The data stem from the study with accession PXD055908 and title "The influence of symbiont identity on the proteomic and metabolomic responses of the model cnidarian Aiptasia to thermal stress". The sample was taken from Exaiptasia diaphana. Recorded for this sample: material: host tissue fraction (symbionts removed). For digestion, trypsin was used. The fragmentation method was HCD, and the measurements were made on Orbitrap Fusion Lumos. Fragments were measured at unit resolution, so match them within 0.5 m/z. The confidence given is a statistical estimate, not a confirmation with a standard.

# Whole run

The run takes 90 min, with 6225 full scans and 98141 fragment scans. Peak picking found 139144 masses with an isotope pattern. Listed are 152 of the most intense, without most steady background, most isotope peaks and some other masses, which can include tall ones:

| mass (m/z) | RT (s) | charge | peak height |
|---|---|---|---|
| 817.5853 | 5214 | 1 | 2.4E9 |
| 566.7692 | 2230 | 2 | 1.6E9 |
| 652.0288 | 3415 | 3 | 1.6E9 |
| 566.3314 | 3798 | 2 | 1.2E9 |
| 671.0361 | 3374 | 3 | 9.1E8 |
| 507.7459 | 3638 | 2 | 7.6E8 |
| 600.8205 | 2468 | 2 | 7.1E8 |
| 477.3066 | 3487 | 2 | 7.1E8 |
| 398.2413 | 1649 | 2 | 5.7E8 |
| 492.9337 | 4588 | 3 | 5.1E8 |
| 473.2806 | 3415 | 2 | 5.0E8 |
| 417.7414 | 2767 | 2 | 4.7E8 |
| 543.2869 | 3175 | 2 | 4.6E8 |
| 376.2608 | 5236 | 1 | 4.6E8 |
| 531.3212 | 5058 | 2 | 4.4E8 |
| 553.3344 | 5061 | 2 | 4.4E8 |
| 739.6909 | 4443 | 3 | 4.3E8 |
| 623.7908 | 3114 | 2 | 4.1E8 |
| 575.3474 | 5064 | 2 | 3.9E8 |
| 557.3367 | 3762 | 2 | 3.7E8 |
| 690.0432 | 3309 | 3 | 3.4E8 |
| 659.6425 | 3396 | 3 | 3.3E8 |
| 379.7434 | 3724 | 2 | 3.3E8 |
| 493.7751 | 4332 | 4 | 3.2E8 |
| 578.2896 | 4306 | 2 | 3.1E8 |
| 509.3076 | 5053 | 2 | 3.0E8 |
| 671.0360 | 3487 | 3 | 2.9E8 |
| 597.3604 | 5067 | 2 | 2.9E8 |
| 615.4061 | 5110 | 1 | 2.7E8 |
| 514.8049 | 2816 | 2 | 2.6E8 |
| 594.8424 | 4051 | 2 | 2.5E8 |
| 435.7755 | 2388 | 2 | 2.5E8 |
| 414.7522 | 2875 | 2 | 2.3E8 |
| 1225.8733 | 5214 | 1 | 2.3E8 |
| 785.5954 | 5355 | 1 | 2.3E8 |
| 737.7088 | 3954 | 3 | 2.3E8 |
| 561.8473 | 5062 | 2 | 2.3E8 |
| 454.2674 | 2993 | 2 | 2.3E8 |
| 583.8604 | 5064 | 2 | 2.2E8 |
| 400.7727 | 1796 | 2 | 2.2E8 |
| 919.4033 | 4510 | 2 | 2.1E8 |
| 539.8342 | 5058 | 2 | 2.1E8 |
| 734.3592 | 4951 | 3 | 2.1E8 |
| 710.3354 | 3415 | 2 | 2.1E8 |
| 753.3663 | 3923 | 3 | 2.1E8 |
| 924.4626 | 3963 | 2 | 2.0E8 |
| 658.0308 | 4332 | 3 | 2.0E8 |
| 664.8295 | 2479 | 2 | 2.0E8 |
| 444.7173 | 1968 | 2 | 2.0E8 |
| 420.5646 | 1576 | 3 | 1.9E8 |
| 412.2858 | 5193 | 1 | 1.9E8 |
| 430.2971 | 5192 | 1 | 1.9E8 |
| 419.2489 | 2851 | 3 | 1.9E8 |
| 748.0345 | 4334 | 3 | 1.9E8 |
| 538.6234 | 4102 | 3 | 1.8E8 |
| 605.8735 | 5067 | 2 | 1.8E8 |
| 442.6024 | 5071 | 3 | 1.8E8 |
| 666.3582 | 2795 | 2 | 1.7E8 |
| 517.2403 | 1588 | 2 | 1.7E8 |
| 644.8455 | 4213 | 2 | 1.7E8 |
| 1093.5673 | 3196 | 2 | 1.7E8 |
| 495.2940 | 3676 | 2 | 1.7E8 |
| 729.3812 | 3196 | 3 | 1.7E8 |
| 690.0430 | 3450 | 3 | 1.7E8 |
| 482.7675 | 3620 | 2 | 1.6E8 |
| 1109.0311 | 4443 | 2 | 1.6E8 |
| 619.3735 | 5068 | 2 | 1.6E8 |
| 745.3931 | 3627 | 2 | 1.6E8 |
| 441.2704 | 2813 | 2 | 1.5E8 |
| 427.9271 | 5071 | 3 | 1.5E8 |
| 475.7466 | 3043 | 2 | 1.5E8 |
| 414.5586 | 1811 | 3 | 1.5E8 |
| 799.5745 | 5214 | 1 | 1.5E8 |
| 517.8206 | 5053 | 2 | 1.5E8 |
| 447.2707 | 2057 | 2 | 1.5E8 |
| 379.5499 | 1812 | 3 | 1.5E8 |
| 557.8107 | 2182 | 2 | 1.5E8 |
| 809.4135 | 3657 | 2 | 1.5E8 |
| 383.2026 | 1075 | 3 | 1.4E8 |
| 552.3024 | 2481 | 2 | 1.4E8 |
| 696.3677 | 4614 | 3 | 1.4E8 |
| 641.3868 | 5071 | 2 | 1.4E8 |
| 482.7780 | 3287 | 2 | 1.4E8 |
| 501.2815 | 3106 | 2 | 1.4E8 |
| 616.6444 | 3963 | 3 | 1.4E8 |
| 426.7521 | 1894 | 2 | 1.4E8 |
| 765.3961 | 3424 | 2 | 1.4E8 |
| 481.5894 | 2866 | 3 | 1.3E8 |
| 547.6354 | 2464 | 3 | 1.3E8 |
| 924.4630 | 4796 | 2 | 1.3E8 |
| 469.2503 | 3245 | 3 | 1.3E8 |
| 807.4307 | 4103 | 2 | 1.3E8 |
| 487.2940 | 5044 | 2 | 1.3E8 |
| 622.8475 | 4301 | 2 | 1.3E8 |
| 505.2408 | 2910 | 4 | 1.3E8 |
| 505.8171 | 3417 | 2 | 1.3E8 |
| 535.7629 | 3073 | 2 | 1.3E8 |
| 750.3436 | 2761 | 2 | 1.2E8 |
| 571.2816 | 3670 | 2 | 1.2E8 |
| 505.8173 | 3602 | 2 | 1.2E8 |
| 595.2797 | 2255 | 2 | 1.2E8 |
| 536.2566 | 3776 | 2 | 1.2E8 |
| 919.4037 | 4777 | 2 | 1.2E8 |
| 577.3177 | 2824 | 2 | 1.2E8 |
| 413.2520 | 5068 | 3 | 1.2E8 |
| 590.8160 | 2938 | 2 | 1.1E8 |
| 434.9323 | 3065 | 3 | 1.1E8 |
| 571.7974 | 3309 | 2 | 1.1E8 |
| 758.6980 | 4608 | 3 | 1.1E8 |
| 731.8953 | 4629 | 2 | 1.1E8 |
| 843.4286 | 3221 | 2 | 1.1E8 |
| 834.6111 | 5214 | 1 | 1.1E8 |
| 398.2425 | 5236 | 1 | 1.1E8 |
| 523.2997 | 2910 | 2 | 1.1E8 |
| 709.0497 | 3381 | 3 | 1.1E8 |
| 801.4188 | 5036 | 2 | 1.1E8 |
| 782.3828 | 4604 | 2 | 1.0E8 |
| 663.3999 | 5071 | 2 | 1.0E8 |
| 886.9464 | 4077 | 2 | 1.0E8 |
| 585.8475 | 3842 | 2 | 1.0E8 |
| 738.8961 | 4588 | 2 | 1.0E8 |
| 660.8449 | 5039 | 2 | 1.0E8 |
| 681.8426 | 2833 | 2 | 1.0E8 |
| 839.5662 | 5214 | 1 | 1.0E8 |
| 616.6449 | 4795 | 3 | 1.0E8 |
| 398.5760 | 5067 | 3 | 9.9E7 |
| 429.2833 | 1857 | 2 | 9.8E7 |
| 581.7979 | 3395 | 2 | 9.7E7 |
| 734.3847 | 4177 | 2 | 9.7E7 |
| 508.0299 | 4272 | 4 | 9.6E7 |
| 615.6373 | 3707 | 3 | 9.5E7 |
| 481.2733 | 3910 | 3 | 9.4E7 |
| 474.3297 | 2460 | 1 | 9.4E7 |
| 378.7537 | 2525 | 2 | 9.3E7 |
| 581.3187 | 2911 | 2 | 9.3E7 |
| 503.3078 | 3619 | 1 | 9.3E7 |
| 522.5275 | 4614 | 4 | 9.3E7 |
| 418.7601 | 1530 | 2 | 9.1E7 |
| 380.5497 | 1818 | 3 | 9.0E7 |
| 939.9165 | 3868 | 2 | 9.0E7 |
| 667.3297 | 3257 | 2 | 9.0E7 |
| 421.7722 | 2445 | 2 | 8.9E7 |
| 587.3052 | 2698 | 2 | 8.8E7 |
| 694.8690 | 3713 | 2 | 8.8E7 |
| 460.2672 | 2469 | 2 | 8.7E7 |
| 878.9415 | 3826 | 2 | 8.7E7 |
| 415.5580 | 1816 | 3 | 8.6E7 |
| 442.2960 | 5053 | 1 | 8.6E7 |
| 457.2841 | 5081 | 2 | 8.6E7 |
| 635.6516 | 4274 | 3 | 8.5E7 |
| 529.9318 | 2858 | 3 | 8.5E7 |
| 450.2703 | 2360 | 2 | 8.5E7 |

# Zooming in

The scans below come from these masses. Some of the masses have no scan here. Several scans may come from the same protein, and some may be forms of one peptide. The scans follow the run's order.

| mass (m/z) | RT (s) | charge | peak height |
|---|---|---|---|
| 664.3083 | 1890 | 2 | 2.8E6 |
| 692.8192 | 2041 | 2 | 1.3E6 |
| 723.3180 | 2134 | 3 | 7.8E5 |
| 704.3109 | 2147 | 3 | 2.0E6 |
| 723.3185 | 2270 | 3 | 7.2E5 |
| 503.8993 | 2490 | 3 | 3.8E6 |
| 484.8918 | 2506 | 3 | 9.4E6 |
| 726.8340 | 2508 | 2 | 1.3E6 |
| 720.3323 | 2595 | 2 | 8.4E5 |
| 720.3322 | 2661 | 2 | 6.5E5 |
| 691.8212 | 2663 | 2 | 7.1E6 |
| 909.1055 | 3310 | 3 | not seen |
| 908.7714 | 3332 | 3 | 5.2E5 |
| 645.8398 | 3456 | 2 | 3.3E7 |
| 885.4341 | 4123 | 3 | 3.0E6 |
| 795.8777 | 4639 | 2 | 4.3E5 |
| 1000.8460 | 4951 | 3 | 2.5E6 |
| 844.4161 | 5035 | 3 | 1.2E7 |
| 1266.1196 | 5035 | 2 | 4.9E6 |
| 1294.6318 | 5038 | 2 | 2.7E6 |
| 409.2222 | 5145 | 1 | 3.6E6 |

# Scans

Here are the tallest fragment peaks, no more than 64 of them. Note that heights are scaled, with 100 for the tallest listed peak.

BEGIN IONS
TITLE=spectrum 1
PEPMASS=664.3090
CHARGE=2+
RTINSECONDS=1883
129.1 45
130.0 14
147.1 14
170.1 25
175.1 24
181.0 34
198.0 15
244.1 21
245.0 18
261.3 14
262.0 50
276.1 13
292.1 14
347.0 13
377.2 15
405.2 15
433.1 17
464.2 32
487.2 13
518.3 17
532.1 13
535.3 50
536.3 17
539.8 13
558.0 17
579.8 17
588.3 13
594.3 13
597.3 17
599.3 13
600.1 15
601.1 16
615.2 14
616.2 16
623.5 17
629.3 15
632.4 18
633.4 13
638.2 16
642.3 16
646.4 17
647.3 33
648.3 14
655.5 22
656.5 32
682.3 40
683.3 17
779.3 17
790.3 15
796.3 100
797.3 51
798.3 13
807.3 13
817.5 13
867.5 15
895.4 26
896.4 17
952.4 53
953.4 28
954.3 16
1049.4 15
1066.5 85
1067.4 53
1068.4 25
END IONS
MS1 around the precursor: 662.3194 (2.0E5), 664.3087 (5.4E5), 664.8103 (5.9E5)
Top hit: NM(ox)NGVNFASTTR, probability 99%
Identified fragments:
175.1  y1
244.1  b2-H2O
262.0  b2
276.1  y2
377.2  y3
405.2  a4
433.1  b4
464.2  y4
532.1  b5
535.3  y5
536.3  y5 isotope
655.5  p-H2O++
682.3  y6
683.3  y6 isotope
779.3  y7-NH3
796.3  y7
797.3  y7 isotope
895.4  y8
896.4  y8 isotope
952.4  y9
953.4  y9 isotope
1049.4  y10-NH3
1066.5  y10
1067.4  y10 isotope

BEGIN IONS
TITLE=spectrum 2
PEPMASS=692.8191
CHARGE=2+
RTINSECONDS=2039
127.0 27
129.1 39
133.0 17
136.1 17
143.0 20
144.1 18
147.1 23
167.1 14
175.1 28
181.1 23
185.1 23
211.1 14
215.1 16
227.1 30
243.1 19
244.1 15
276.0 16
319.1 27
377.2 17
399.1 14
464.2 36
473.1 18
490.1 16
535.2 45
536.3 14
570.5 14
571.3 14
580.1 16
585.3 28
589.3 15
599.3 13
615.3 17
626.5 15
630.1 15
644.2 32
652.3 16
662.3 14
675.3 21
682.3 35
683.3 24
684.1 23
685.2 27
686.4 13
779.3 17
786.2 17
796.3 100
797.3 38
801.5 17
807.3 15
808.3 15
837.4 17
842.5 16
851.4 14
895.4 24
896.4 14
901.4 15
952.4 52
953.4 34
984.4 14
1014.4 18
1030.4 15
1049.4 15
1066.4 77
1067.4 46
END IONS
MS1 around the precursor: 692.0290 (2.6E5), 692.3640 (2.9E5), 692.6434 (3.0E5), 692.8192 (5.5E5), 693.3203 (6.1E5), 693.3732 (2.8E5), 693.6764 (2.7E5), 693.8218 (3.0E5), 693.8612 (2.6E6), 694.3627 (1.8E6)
Against scan 1, the neutral mass is about 57.02 Da heavier. The peaks in common include that scan's y3, y4, y5, y6, y7, y8, y9 and y10. Moved by the same mass: scan 1's b2 to 319.1, b4 to 490.1, b5 to 589.3.
Top hit: (cam)-NM(ox)NGVNFASTTR, probability 90%
Identified fragments:
175.1  y1
276.0  y2
319.1  b2
377.2  y3
464.2  y4
473.1  b4-NH3
490.1  b4
535.2  y5
536.3  y5 isotope
589.3  b5
682.3  y6
685.2  b6-H2O
779.3  y7-NH3
796.3  y7
797.3  y7 isotope
895.4  y8
896.4  y8 isotope
952.4  y9
953.4  y9 isotope
1066.4  y10
1067.4  y10 isotope

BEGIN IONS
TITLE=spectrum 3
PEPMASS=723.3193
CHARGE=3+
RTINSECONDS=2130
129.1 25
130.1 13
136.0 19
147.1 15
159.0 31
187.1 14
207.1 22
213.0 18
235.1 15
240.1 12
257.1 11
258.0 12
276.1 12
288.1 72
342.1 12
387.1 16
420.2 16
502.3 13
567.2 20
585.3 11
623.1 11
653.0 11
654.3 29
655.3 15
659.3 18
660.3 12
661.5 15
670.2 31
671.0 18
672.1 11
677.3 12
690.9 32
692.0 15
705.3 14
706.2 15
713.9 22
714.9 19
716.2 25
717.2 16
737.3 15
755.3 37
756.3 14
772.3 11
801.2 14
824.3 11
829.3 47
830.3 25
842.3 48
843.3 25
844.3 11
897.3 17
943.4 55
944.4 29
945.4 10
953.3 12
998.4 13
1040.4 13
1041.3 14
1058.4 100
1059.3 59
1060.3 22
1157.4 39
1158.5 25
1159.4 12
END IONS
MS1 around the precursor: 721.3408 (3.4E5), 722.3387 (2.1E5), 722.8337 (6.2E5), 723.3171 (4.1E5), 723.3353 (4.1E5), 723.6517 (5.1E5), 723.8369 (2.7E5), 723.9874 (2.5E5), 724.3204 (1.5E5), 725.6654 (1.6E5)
Top hit: YAH(cam)ETGIPDETC(cam)NNYQAK, probability 50%; YAHE(cam)TGIPDETC(cam)NNYQAK, probability 20%
The doubt is over which residue is modified.
Identified fragments (top candidate):
129.1  y1-H2O
136.0  imm. Y
147.1  y1
207.1  a2
235.1  b2
623.1  y5
659.3  b5
670.2  y11++
716.2  b6 or b12++
737.3  y6
755.3  y13++
829.3  b7
897.3  y7
998.4  y8
1041.3  b9

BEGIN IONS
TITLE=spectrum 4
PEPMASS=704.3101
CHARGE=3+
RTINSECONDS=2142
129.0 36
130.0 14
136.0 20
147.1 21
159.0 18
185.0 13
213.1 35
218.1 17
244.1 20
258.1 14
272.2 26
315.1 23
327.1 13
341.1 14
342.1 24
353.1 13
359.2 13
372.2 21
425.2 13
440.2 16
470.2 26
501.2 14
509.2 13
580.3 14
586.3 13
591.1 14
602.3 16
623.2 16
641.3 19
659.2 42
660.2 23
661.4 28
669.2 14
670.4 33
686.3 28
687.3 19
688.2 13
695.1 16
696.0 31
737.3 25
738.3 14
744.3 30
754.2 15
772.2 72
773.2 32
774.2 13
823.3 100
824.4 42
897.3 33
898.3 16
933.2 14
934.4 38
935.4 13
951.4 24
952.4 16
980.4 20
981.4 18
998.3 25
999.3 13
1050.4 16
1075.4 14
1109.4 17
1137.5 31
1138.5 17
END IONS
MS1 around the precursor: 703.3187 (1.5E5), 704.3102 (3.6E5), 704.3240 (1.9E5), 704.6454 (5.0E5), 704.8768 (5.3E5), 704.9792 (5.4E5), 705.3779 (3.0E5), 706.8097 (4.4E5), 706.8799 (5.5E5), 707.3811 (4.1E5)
Top hit: YAHETGIPDETC(cam)NNYQAK, probability 99%
Identified fragments:
129.0  y1-H2O
136.0  imm. Y
147.1  y1
218.1  y2
372.2  b3
501.2  b4
509.2  y4
602.3  b5
623.2  y5
659.2  b6
660.2  b6 isotope
661.4  y11-H2O++
670.4  y11++
737.3  y6
738.3  y6 isotope
744.3  a7
754.2  b7-H2O
772.2  b7
773.2  b7 isotope
897.3  y7
898.3  y7 isotope
980.4  y8-H2O
998.3  y8
999.3  y8 isotope
1109.4  y9-H2O

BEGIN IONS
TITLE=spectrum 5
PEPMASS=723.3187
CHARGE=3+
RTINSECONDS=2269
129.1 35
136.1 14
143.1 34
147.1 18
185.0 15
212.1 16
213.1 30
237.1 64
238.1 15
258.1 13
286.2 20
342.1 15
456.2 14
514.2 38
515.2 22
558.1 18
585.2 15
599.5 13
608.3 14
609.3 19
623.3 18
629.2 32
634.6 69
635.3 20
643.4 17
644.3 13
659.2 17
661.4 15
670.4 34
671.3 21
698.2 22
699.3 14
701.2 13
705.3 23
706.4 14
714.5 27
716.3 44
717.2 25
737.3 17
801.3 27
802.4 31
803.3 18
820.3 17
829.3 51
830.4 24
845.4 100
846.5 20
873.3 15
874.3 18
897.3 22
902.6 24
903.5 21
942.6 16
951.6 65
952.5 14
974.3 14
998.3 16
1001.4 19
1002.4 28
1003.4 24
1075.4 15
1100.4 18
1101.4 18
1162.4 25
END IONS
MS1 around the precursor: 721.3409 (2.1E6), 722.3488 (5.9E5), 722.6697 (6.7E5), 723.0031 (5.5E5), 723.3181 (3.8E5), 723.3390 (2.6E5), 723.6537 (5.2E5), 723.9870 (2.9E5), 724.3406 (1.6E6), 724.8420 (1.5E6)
Top hit: (cam)-YAHETGIPDETC(cam)NNYQAK, probability 45%; YAH(cam)ETGIPDETC(cam)NNYQAK, probability 30%; YAHE(cam)TGIPDETC(cam)NNYQAK, probability 10%
The doubt is over which residue is modified.
Identified fragments (top candidate):
129.1  y1-H2O
136.1  imm. Y
147.1  y1
558.1  b4
623.3  y5
659.2  b5
670.4  y11++
698.2  b6-H2O
716.3  b6 or b12++
737.3  y6
829.3  b7
897.3  y7
974.3  y17++
998.3  y8
1002.4  b17-H2O++

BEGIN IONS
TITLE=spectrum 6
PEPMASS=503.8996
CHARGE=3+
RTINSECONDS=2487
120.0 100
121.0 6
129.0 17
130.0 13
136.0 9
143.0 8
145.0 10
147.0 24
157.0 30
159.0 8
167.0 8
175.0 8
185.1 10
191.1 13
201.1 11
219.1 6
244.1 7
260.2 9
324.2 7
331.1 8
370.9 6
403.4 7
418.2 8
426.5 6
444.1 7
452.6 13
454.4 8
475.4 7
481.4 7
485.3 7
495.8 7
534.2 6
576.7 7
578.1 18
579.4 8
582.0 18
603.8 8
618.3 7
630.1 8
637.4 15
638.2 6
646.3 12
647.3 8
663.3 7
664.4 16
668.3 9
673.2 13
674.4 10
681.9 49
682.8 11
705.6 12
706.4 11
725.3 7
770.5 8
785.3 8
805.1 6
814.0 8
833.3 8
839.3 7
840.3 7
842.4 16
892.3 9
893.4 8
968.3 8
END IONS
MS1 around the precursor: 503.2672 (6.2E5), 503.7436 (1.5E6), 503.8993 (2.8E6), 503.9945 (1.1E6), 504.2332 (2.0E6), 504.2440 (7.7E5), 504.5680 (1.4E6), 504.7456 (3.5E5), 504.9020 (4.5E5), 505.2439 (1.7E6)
Top hit: FAEH(cam)ENFC(cam)SALK, probability 45%; FAEHE(cam)NFC(cam)SALK, probability 25%
The doubt is over which residue is modified.
Identified fragments (top candidate):
120.0  imm. F
129.0  y1-H2O
147.0  y1
191.1  a2
201.1  b2-H2O
219.1  b2
260.2  y2
331.1  y3
418.2  y4
578.1  y5
582.0  y9++
637.4  y10-H2O++
646.3  y10++
681.9  y11++
725.3  y6
785.3  b6
839.3  y7
968.3  y8

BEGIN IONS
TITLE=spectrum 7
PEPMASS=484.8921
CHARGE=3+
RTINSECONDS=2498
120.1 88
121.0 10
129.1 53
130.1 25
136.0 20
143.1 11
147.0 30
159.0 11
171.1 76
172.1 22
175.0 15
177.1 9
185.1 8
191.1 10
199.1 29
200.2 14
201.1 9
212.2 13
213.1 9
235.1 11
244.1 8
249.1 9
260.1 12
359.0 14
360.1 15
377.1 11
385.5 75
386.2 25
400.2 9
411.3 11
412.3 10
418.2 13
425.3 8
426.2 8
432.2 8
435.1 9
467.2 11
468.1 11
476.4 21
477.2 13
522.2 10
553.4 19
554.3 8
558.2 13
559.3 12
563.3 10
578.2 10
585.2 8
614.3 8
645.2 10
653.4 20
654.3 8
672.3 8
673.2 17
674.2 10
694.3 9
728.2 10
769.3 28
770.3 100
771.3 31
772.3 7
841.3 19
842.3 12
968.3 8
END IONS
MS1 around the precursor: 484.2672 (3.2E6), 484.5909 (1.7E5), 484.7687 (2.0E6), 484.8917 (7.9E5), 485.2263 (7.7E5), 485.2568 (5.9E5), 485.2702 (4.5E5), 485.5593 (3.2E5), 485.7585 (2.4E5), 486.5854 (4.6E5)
Top hit: FAEHENFC(cam)SALK, probability 99%
Identified fragments:
120.1  imm. F
129.1  y1-H2O
147.0  y1
191.1  a2
260.1  y2
418.2  y4
467.2  b4-H2O
578.2  y5
614.3  b5
653.4  y11++
728.2  b6
968.3  y8

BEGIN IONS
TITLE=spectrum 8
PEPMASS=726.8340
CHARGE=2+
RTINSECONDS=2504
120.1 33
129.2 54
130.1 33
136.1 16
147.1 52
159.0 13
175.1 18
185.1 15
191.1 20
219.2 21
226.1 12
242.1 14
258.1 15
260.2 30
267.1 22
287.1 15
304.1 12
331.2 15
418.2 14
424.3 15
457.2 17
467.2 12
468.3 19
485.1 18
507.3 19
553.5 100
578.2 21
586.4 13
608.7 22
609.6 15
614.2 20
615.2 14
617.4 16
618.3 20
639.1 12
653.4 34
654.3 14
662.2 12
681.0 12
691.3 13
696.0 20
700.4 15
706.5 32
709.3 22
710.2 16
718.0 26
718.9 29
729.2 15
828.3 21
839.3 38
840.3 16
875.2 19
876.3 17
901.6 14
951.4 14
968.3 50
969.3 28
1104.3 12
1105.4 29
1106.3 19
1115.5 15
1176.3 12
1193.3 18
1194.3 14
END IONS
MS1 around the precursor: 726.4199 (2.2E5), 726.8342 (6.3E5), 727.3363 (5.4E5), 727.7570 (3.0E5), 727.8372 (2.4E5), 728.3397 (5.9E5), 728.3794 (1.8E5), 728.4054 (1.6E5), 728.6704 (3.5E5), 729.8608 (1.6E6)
The same neutral mass as scan 7, in a different charge state and at about the same time. Shared peaks include that scan's b5, y1, y2, y4, y5, y8 and y11++.
Top hit: FAEHENFC(cam)SALK, probability 99%
Identified fragments:
129.2  y1-H2O
147.1  y1
191.1  a2
219.2  b2
242.1  y2-H2O
260.2  y2
331.2  y3
418.2  y4
457.2  a4
467.2  b4-H2O
485.1  b4
553.5  y9++
578.2  y5
614.2  b5
653.4  y11++
718.0  p-H2O++
839.3  y7
840.3  y7 isotope
875.2  b7
968.3  y8
969.3  y8 isotope
1104.3  b9-H2O
1105.4  y9 or b9-NH3
1176.3  b10-NH3
1193.3  b10
1194.3  b10 isotope

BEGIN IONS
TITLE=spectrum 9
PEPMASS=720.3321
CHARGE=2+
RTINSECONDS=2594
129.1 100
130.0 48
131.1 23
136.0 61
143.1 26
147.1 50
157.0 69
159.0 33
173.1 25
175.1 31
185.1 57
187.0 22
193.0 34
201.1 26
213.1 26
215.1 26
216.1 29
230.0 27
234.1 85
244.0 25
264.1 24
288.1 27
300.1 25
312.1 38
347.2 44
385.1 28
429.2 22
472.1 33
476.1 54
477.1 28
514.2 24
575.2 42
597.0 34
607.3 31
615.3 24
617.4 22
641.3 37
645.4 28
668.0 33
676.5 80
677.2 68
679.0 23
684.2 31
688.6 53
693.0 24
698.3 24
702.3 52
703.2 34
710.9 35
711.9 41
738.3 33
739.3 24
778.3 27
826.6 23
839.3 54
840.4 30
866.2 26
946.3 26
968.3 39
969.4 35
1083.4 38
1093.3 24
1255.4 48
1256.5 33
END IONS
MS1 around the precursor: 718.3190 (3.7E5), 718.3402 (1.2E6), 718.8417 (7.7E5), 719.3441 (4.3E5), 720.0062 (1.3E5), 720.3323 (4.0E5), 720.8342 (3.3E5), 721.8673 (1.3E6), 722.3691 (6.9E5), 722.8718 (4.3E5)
Top hit: SPDD(cam)ETYVEISK, probability 45%; SPD(cam)DETYVEISK, probability 30%
The doubt is over which residue is modified.
Identified fragments (top candidate):
129.1  y1-H2O
136.0  imm. Y
147.1  y1
157.0  a2
185.1  b2
216.1  y2-H2O
234.1  y2
300.1  b3
347.2  y3
472.1  b4
476.1  y4
575.2  y5
702.3  b6
710.9  p-H2O++
738.3  y6
839.3  y7
840.4  y7 isotope
946.3  b8-H2O
968.3  y8
1093.3  b9
1255.4  y10
1256.5  y10 isotope

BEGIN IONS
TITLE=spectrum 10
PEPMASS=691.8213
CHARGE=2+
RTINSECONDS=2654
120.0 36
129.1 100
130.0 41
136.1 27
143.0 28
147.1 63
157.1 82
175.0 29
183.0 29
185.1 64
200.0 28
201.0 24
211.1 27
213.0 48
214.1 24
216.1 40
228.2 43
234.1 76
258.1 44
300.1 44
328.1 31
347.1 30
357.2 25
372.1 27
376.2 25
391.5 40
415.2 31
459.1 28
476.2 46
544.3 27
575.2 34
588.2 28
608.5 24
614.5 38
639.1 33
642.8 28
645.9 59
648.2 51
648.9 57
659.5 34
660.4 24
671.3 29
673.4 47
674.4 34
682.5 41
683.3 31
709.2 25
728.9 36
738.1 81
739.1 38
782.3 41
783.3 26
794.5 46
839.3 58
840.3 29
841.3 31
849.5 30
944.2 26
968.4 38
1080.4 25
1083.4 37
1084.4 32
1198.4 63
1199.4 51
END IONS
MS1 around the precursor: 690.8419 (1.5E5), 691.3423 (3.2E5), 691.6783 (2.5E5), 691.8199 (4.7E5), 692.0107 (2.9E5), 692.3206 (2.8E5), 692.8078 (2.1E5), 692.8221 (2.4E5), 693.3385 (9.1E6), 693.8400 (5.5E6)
Top hit: SPDDETYVEISK, probability 99%
Identified fragments:
129.1  y1-H2O
136.1  imm. Y
147.1  y1
157.1  a2
185.1  b2
234.1  y2
300.1  b3
347.1  y3
415.2  b4
459.1  y4-NH3
476.2  y4
544.3  b5
575.2  y5
648.2  y11++
682.5  p-H2O++
839.3  y7
840.3  y7 isotope
968.4  y8
1083.4  y9
1084.4  y9 isotope
1198.4  y10
1199.4  y10 isotope

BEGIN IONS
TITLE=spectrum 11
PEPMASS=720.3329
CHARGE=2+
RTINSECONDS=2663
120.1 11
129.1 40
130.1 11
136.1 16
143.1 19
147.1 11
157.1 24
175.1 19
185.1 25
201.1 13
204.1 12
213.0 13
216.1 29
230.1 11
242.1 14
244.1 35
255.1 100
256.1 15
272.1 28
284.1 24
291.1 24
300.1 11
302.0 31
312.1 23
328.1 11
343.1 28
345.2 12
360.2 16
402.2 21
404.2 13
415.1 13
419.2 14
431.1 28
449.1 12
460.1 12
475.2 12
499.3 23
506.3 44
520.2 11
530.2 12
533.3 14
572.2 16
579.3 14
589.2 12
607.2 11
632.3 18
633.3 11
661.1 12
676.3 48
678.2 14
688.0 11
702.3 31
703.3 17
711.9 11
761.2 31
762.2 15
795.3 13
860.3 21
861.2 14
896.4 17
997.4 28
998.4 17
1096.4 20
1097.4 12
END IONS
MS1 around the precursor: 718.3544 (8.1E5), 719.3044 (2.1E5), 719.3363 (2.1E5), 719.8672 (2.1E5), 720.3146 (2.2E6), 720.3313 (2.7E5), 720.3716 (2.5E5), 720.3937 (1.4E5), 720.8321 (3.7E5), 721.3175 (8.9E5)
Top hit: unknown

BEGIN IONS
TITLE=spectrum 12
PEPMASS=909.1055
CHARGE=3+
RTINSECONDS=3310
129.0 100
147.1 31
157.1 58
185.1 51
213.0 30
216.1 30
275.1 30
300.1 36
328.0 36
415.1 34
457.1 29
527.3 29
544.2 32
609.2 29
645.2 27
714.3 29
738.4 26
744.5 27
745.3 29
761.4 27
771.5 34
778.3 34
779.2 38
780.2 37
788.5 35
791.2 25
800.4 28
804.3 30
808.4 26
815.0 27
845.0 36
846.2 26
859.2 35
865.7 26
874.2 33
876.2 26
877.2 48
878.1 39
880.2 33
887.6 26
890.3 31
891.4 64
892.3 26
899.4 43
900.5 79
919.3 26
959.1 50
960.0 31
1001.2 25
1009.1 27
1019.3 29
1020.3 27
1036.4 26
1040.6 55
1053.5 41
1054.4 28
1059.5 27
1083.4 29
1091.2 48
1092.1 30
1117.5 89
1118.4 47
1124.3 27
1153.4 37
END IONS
Top hit: SPDDETYVEISKENPEIQDM(ox)IKK picked at isotope +1, probability 99%
Identified fragments:
129.0  y1-H2O
147.1  y1
157.1  a2
185.1  b2
275.1  y2
300.1  b3
415.1  b4
544.2  b5
645.2  b6
738.4  b13-H2O++
745.3  y12++
761.4  y6-NH3
778.3  y6
788.5  y13++
804.3  b14++
808.4  b7
845.0  y14++
891.4  y7
892.3  y7 isotope
959.1  y16++
1036.4  b9
1040.6  y17++
1091.2  y18++
1117.5  y9
1118.4  y9 isotope

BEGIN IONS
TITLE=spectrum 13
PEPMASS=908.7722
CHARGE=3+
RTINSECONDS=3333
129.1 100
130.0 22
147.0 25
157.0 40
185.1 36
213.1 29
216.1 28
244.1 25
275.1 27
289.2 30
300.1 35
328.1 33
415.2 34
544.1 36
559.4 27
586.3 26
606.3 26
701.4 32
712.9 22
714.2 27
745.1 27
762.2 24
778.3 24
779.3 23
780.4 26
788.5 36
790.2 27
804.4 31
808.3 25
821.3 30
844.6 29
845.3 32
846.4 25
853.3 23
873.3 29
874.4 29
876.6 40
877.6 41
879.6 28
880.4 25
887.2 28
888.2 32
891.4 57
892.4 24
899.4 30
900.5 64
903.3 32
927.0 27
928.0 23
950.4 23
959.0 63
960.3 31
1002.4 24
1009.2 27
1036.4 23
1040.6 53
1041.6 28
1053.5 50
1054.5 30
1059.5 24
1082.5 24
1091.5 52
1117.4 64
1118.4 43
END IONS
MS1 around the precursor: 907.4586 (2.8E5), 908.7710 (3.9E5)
Against scan 10, the neutral mass is about 1341.67 Da heavier. Shared peaks include scan 10's b2, b3, b4, b5 and y1.
Top hit: SPDDETYVEISKENPEIQDM(ox)IKK, probability 99%
Identified fragments:
129.1  y1-H2O
147.0  y1
157.0  a2
185.1  b2
275.1  y2
300.1  b3
415.2  b4
544.1  b5
559.4  y9++
745.1  y12++
778.3  y6
788.5  y13++
790.2  b7-H2O
804.4  b14++
808.3  b7
845.3  y14++
853.3  b15++
891.4  y7
892.4  y7 isotope
959.0  y16++
1036.4  b9
1040.6  y17++
1091.5  y18++

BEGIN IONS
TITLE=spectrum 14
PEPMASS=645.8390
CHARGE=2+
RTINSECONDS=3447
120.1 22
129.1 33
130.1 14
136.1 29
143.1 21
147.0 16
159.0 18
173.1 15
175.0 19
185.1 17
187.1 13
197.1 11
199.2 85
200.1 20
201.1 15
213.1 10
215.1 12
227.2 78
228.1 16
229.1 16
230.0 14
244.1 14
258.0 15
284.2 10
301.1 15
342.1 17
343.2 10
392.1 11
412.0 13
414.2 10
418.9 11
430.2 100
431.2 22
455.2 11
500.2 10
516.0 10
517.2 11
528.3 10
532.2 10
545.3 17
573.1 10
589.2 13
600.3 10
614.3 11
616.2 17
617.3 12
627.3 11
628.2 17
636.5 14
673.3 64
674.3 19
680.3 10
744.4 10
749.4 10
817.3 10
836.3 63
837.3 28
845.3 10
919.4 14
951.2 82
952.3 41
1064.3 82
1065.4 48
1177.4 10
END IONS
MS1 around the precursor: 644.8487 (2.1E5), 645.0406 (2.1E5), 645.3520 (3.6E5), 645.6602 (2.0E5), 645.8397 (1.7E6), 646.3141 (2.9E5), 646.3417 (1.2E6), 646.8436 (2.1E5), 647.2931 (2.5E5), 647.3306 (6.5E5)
Top hit: ILLDYGADPTGR, probability 99%
Identified fragments:
136.1  imm. Y
175.0  y1
199.2  a2
227.2  b2
418.9  y8++
430.2  y4
431.2  y4 isotope
455.2  b4
545.3  y5
589.2  y11++
600.3  b5-H2O
616.2  y6
673.3  y7
674.3  y7 isotope
836.3  y8
837.3  y8 isotope
951.2  y9
952.3  y9 isotope
1064.3  y10
1065.4  y10 isotope
1177.4  y11

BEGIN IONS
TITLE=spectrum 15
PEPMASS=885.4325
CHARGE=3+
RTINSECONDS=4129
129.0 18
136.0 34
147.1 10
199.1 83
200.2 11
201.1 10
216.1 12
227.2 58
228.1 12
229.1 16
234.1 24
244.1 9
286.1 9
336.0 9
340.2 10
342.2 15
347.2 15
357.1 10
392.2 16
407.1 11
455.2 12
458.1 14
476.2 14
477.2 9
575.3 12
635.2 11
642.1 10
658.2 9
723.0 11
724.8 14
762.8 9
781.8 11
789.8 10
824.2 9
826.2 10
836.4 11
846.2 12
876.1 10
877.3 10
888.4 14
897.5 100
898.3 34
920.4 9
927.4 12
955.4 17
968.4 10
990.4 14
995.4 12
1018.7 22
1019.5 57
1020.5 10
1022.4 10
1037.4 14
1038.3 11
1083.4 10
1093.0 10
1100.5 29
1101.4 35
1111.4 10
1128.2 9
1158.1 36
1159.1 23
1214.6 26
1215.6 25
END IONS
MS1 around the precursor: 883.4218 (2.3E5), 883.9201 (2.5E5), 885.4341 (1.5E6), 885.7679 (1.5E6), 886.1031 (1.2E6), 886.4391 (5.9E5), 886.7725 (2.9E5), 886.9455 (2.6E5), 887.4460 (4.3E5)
Against scan 10, the neutral mass is about 1271.65 Da heavier. Shared peaks include that scan's y1, y2, y3, y4, y5, y8 and y9.
Top hit: ILLDYGADPTGRSPDDETYVEISK, probability 99%
Identified fragments:
129.0  y1-H2O
136.0  imm. Y
147.1  y1
199.1  a2
216.1  y2-H2O
227.2  b2
234.1  y2
340.2  b3
347.2  y3
455.2  b4
458.1  y4-H2O
476.2  y4
575.3  y5
897.5  y16++
955.4  y17++
968.4  y8
990.4  y18++
1083.4  y9
1100.5  y20++
1158.1  y21++
1214.6  y22++

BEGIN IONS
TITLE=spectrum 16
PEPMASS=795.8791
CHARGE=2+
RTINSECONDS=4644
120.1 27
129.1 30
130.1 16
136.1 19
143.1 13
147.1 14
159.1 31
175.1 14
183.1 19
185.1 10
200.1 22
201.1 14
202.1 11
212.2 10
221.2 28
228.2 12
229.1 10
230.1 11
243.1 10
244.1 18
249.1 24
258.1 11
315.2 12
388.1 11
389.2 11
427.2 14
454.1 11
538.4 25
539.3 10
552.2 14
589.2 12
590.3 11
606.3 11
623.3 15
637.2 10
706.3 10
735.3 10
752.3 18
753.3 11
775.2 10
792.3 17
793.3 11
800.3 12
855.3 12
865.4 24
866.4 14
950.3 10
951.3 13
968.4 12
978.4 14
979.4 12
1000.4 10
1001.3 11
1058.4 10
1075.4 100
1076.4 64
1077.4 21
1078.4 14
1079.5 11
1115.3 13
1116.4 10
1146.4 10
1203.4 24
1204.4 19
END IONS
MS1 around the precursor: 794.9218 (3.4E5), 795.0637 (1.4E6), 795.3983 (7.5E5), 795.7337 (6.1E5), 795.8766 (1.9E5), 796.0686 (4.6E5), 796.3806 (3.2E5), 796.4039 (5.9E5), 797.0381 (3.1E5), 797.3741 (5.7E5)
Top hit: NSWGAPWGENGFLR, probability 99%
Identified fragments:
120.1  imm. F
159.1  imm. W
175.1  y1
388.1  b3
427.2  b4-H2O
538.4  y9++
589.2  y5-NH3
606.3  y5
735.3  y6
792.3  y7
968.4  b9-NH3
978.4  y8
1058.4  y9-NH3
1075.4  y9
1076.4  y9 isotope
1146.4  y10
1203.4  y11
1204.4  y11 isotope

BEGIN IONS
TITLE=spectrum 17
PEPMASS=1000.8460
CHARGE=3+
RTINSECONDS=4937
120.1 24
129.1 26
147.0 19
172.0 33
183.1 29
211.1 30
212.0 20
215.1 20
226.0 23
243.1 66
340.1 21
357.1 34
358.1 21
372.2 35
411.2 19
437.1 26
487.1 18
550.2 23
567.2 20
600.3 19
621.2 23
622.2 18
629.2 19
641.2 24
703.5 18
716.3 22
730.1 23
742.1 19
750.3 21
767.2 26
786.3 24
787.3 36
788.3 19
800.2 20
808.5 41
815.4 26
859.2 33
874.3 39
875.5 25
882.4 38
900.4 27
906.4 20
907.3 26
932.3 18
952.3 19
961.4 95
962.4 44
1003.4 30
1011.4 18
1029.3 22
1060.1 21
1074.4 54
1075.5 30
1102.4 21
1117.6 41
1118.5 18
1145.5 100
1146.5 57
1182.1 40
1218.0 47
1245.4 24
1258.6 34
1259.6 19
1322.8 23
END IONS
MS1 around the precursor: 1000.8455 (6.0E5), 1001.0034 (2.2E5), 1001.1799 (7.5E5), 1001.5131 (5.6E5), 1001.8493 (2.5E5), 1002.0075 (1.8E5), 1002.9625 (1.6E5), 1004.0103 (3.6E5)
Top hit: NGANPLAEDDTGETPLFIAISSGNKEIVK, probability 99%
Identified fragments:
120.1  imm. F
147.0  y1
172.0  b2
226.0  b3-NH3
243.1  b3
357.1  b4
567.2  b6
703.5  y13++
742.1  b15++
767.2  b8
787.3  y7
788.3  y7 isotope
808.5  y15++
859.2  y16++
874.3  y8
882.4  b9 or y25+++
961.4  y9
962.4  y9 isotope
1011.4  b20-H2O++
1060.1  y20++
1074.4  y10
1075.5  y10 isotope
1117.6  y21++
1145.5  y11
1146.5  y11 isotope
1182.1  y22++
1218.0  y23++
1258.6  y12
1259.6  y12 isotope
1322.8  y25++

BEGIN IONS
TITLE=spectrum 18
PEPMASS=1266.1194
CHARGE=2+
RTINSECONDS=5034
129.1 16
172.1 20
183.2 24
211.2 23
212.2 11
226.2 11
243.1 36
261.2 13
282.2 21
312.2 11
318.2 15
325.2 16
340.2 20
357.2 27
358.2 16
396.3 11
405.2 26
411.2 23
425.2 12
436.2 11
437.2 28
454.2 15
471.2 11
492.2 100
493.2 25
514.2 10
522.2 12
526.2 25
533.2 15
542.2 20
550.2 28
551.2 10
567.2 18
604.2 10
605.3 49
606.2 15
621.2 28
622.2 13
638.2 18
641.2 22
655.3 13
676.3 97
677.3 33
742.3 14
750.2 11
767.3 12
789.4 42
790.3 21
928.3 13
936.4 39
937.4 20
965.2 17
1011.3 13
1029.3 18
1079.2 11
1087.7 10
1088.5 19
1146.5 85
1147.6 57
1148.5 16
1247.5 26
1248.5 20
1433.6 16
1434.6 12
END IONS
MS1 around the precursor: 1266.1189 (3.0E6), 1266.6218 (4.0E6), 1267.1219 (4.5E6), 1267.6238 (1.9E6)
Relative to scan 17, the neutral mass is about 469.29 Da lighter. The peaks in common include scan 17's b2, b3, b4, b6 and b8. Moved by the same mass: scan 17's y7 to 318.2 (y3 here), y8 to 405.2 (y4 here), y9 to 492.2 (y5 here), y10 to 605.3 (y6 here), y11 to 676.3 (y7 here).
Top hit: NGANPLAEDDTGETPLFIAISSGNK, probability 99%
Identified fragments:
129.1  y1-H2O
172.1  b2
226.2  b3-NH3
243.1  b3
261.2  y2
318.2  y3
340.2  b4-NH3
357.2  b4
405.2  y4
436.2  b5-H2O
437.2  b5-NH3
454.2  b5
492.2  y5
493.2  y5 isotope
550.2  b6-NH3
551.2  b6-NH3 isotope
567.2  b6
605.3  y6
606.2  y6 isotope
621.2  b7-NH3
622.2  b7-NH3 isotope
638.2  b7
676.3  y7
677.3  y7 isotope
750.2  b8-NH3
767.3  b8
789.4  y8
790.3  y8 isotope
936.4  y9
937.4  y9 isotope
1146.5  y11
1147.6  y11 isotope
1247.5  y12
1248.5  y12 isotope
1433.6  y14
1434.6  y14 isotope

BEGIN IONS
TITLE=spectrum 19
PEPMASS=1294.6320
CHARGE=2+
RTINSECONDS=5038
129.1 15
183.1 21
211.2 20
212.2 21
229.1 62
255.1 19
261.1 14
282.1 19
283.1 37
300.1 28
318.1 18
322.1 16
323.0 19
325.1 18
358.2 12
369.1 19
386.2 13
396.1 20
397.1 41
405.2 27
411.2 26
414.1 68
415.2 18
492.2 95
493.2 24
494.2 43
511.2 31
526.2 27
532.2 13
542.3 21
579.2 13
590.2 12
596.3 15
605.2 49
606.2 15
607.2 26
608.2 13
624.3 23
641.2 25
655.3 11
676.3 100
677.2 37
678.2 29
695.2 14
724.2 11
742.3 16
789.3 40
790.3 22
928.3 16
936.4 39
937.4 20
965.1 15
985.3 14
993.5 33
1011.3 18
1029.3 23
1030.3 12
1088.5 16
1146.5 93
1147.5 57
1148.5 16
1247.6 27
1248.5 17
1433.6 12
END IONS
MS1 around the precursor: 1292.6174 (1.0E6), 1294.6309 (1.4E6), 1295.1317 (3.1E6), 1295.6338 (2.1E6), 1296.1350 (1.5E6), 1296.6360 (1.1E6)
Relative to scan 18, this peptide measures about 57.03 Da heavier. Recurring here: that scan's y5, y6, y7, y8, y9, y11, y12 and y14. Shifted by that mass: scan 18's b2 to 229.1, b4 to 414.1, b5 to 511.2, b6 to 624.3, b7 to 695.2.
Top hit: (cam)-NGANPLAEDDTGETPLFIAISSGNK, probability 65%
Identified fragments:
129.1  y1-H2O
229.1  b2
261.1  y2
282.1  b3-H2O
283.1  b3-NH3
300.1  b3 or y3-H2O
318.1  y3
386.2  a4
396.1  b4-H2O
397.1  b4-NH3
405.2  y4
414.1  b4
415.2  b4 isotope
492.2  y5
494.2  b5-NH3
511.2  b5
596.3  a6
605.2  y6
607.2  b6-NH3
608.2  b6-NH3 isotope
624.3  b6
676.3  y7
677.2  y7 isotope
695.2  b7
789.3  y8
790.3  y8 isotope
936.4  y9
937.4  y9 isotope
1146.5  y11
1147.5  y11 isotope
1247.6  y12
1248.5  y12 isotope
1433.6  y14

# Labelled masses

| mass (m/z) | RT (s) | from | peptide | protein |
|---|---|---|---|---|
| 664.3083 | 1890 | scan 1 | NM(ox)NGVNFASTTR | cathepsin X (A0A913X340) |
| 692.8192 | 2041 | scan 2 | (cam)-NM(ox)NGVNFASTTR | cathepsin X (A0A913X340) |
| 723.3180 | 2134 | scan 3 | YAH(cam)ETGIPDETC(cam)NNYQAK (uncertain) | cathepsin X (A0A913X340), if the peptide is right |
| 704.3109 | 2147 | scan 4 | YAHETGIPDETC(cam)NNYQAK | cathepsin X (A0A913X340) |
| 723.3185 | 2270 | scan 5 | (cam)-YAHETGIPDETC(cam)NNYQAK (site uncertain) | cathepsin X (A0A913X340) |
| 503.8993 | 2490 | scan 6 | FAEH(cam)ENFC(cam)SALK (only a guess) | Uncharacterized protein (A0A913WVZ9), if the peptide is right |
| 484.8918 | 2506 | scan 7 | FAEHENFC(cam)SALK | Uncharacterized protein (A0A913WVZ9) |
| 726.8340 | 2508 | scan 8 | FAEHENFC(cam)SALK | Uncharacterized protein (A0A913WVZ9) |
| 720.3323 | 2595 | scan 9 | SPDD(cam)ETYVEISK (only a guess) | Uncharacterized protein (A0A913WVZ9), if the peptide is right |
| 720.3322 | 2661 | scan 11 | unlabelled | - |
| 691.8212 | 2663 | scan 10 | SPDDETYVEISK | Uncharacterized protein (A0A913WVZ9) |
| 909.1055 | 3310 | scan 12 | SPDDETYVEISKENPEIQDM(ox)IKK picked at isotope +1 | Uncharacterized protein (A0A913WVZ9) |
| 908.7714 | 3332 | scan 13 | SPDDETYVEISKENPEIQDM(ox)IKK | Uncharacterized protein (A0A913WVZ9) |
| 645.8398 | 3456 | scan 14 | ILLDYGADPTGR | Uncharacterized protein (A0A913WVZ9) |
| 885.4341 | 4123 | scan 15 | ILLDYGADPTGRSPDDETYVEISK | Uncharacterized protein (A0A913WVZ9) |
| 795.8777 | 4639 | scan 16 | NSWGAPWGENGFLR | cathepsin X (A0A913X340) |
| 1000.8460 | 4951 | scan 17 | NGANPLAEDDTGETPLFIAISSGNKEIVK | Uncharacterized protein (A0A913WVZ9) |
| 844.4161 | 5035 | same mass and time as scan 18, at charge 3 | NGANPLAEDDTGETPLFIAISSGNK | Uncharacterized protein (A0A913WVZ9) |
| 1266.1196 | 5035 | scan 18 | NGANPLAEDDTGETPLFIAISSGNK | Uncharacterized protein (A0A913WVZ9) |
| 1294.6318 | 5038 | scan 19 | (cam)-NGANPLAEDDTGETPLFIAISSGNK (uncertain) | Uncharacterized protein (A0A913WVZ9), if the peptide is right |
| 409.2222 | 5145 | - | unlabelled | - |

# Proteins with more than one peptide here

- Scans 1, 2, 4, 5 and 16: 3 peptides of cathepsin X (A0A913X340). These scans cover residues 63-74, 136-153 and 254-267 of its 296 residues. Scan 3 may belong here too.
- Scans 7, 8, 10, 12, 13, 14, 15, 17 and 18: 7 peptides of Uncharacterized protein (A0A913WVZ9). These scans cover residues 8-19 and 66-129 of its 134 residues. Scans 6, 9 and 19 may belong here too.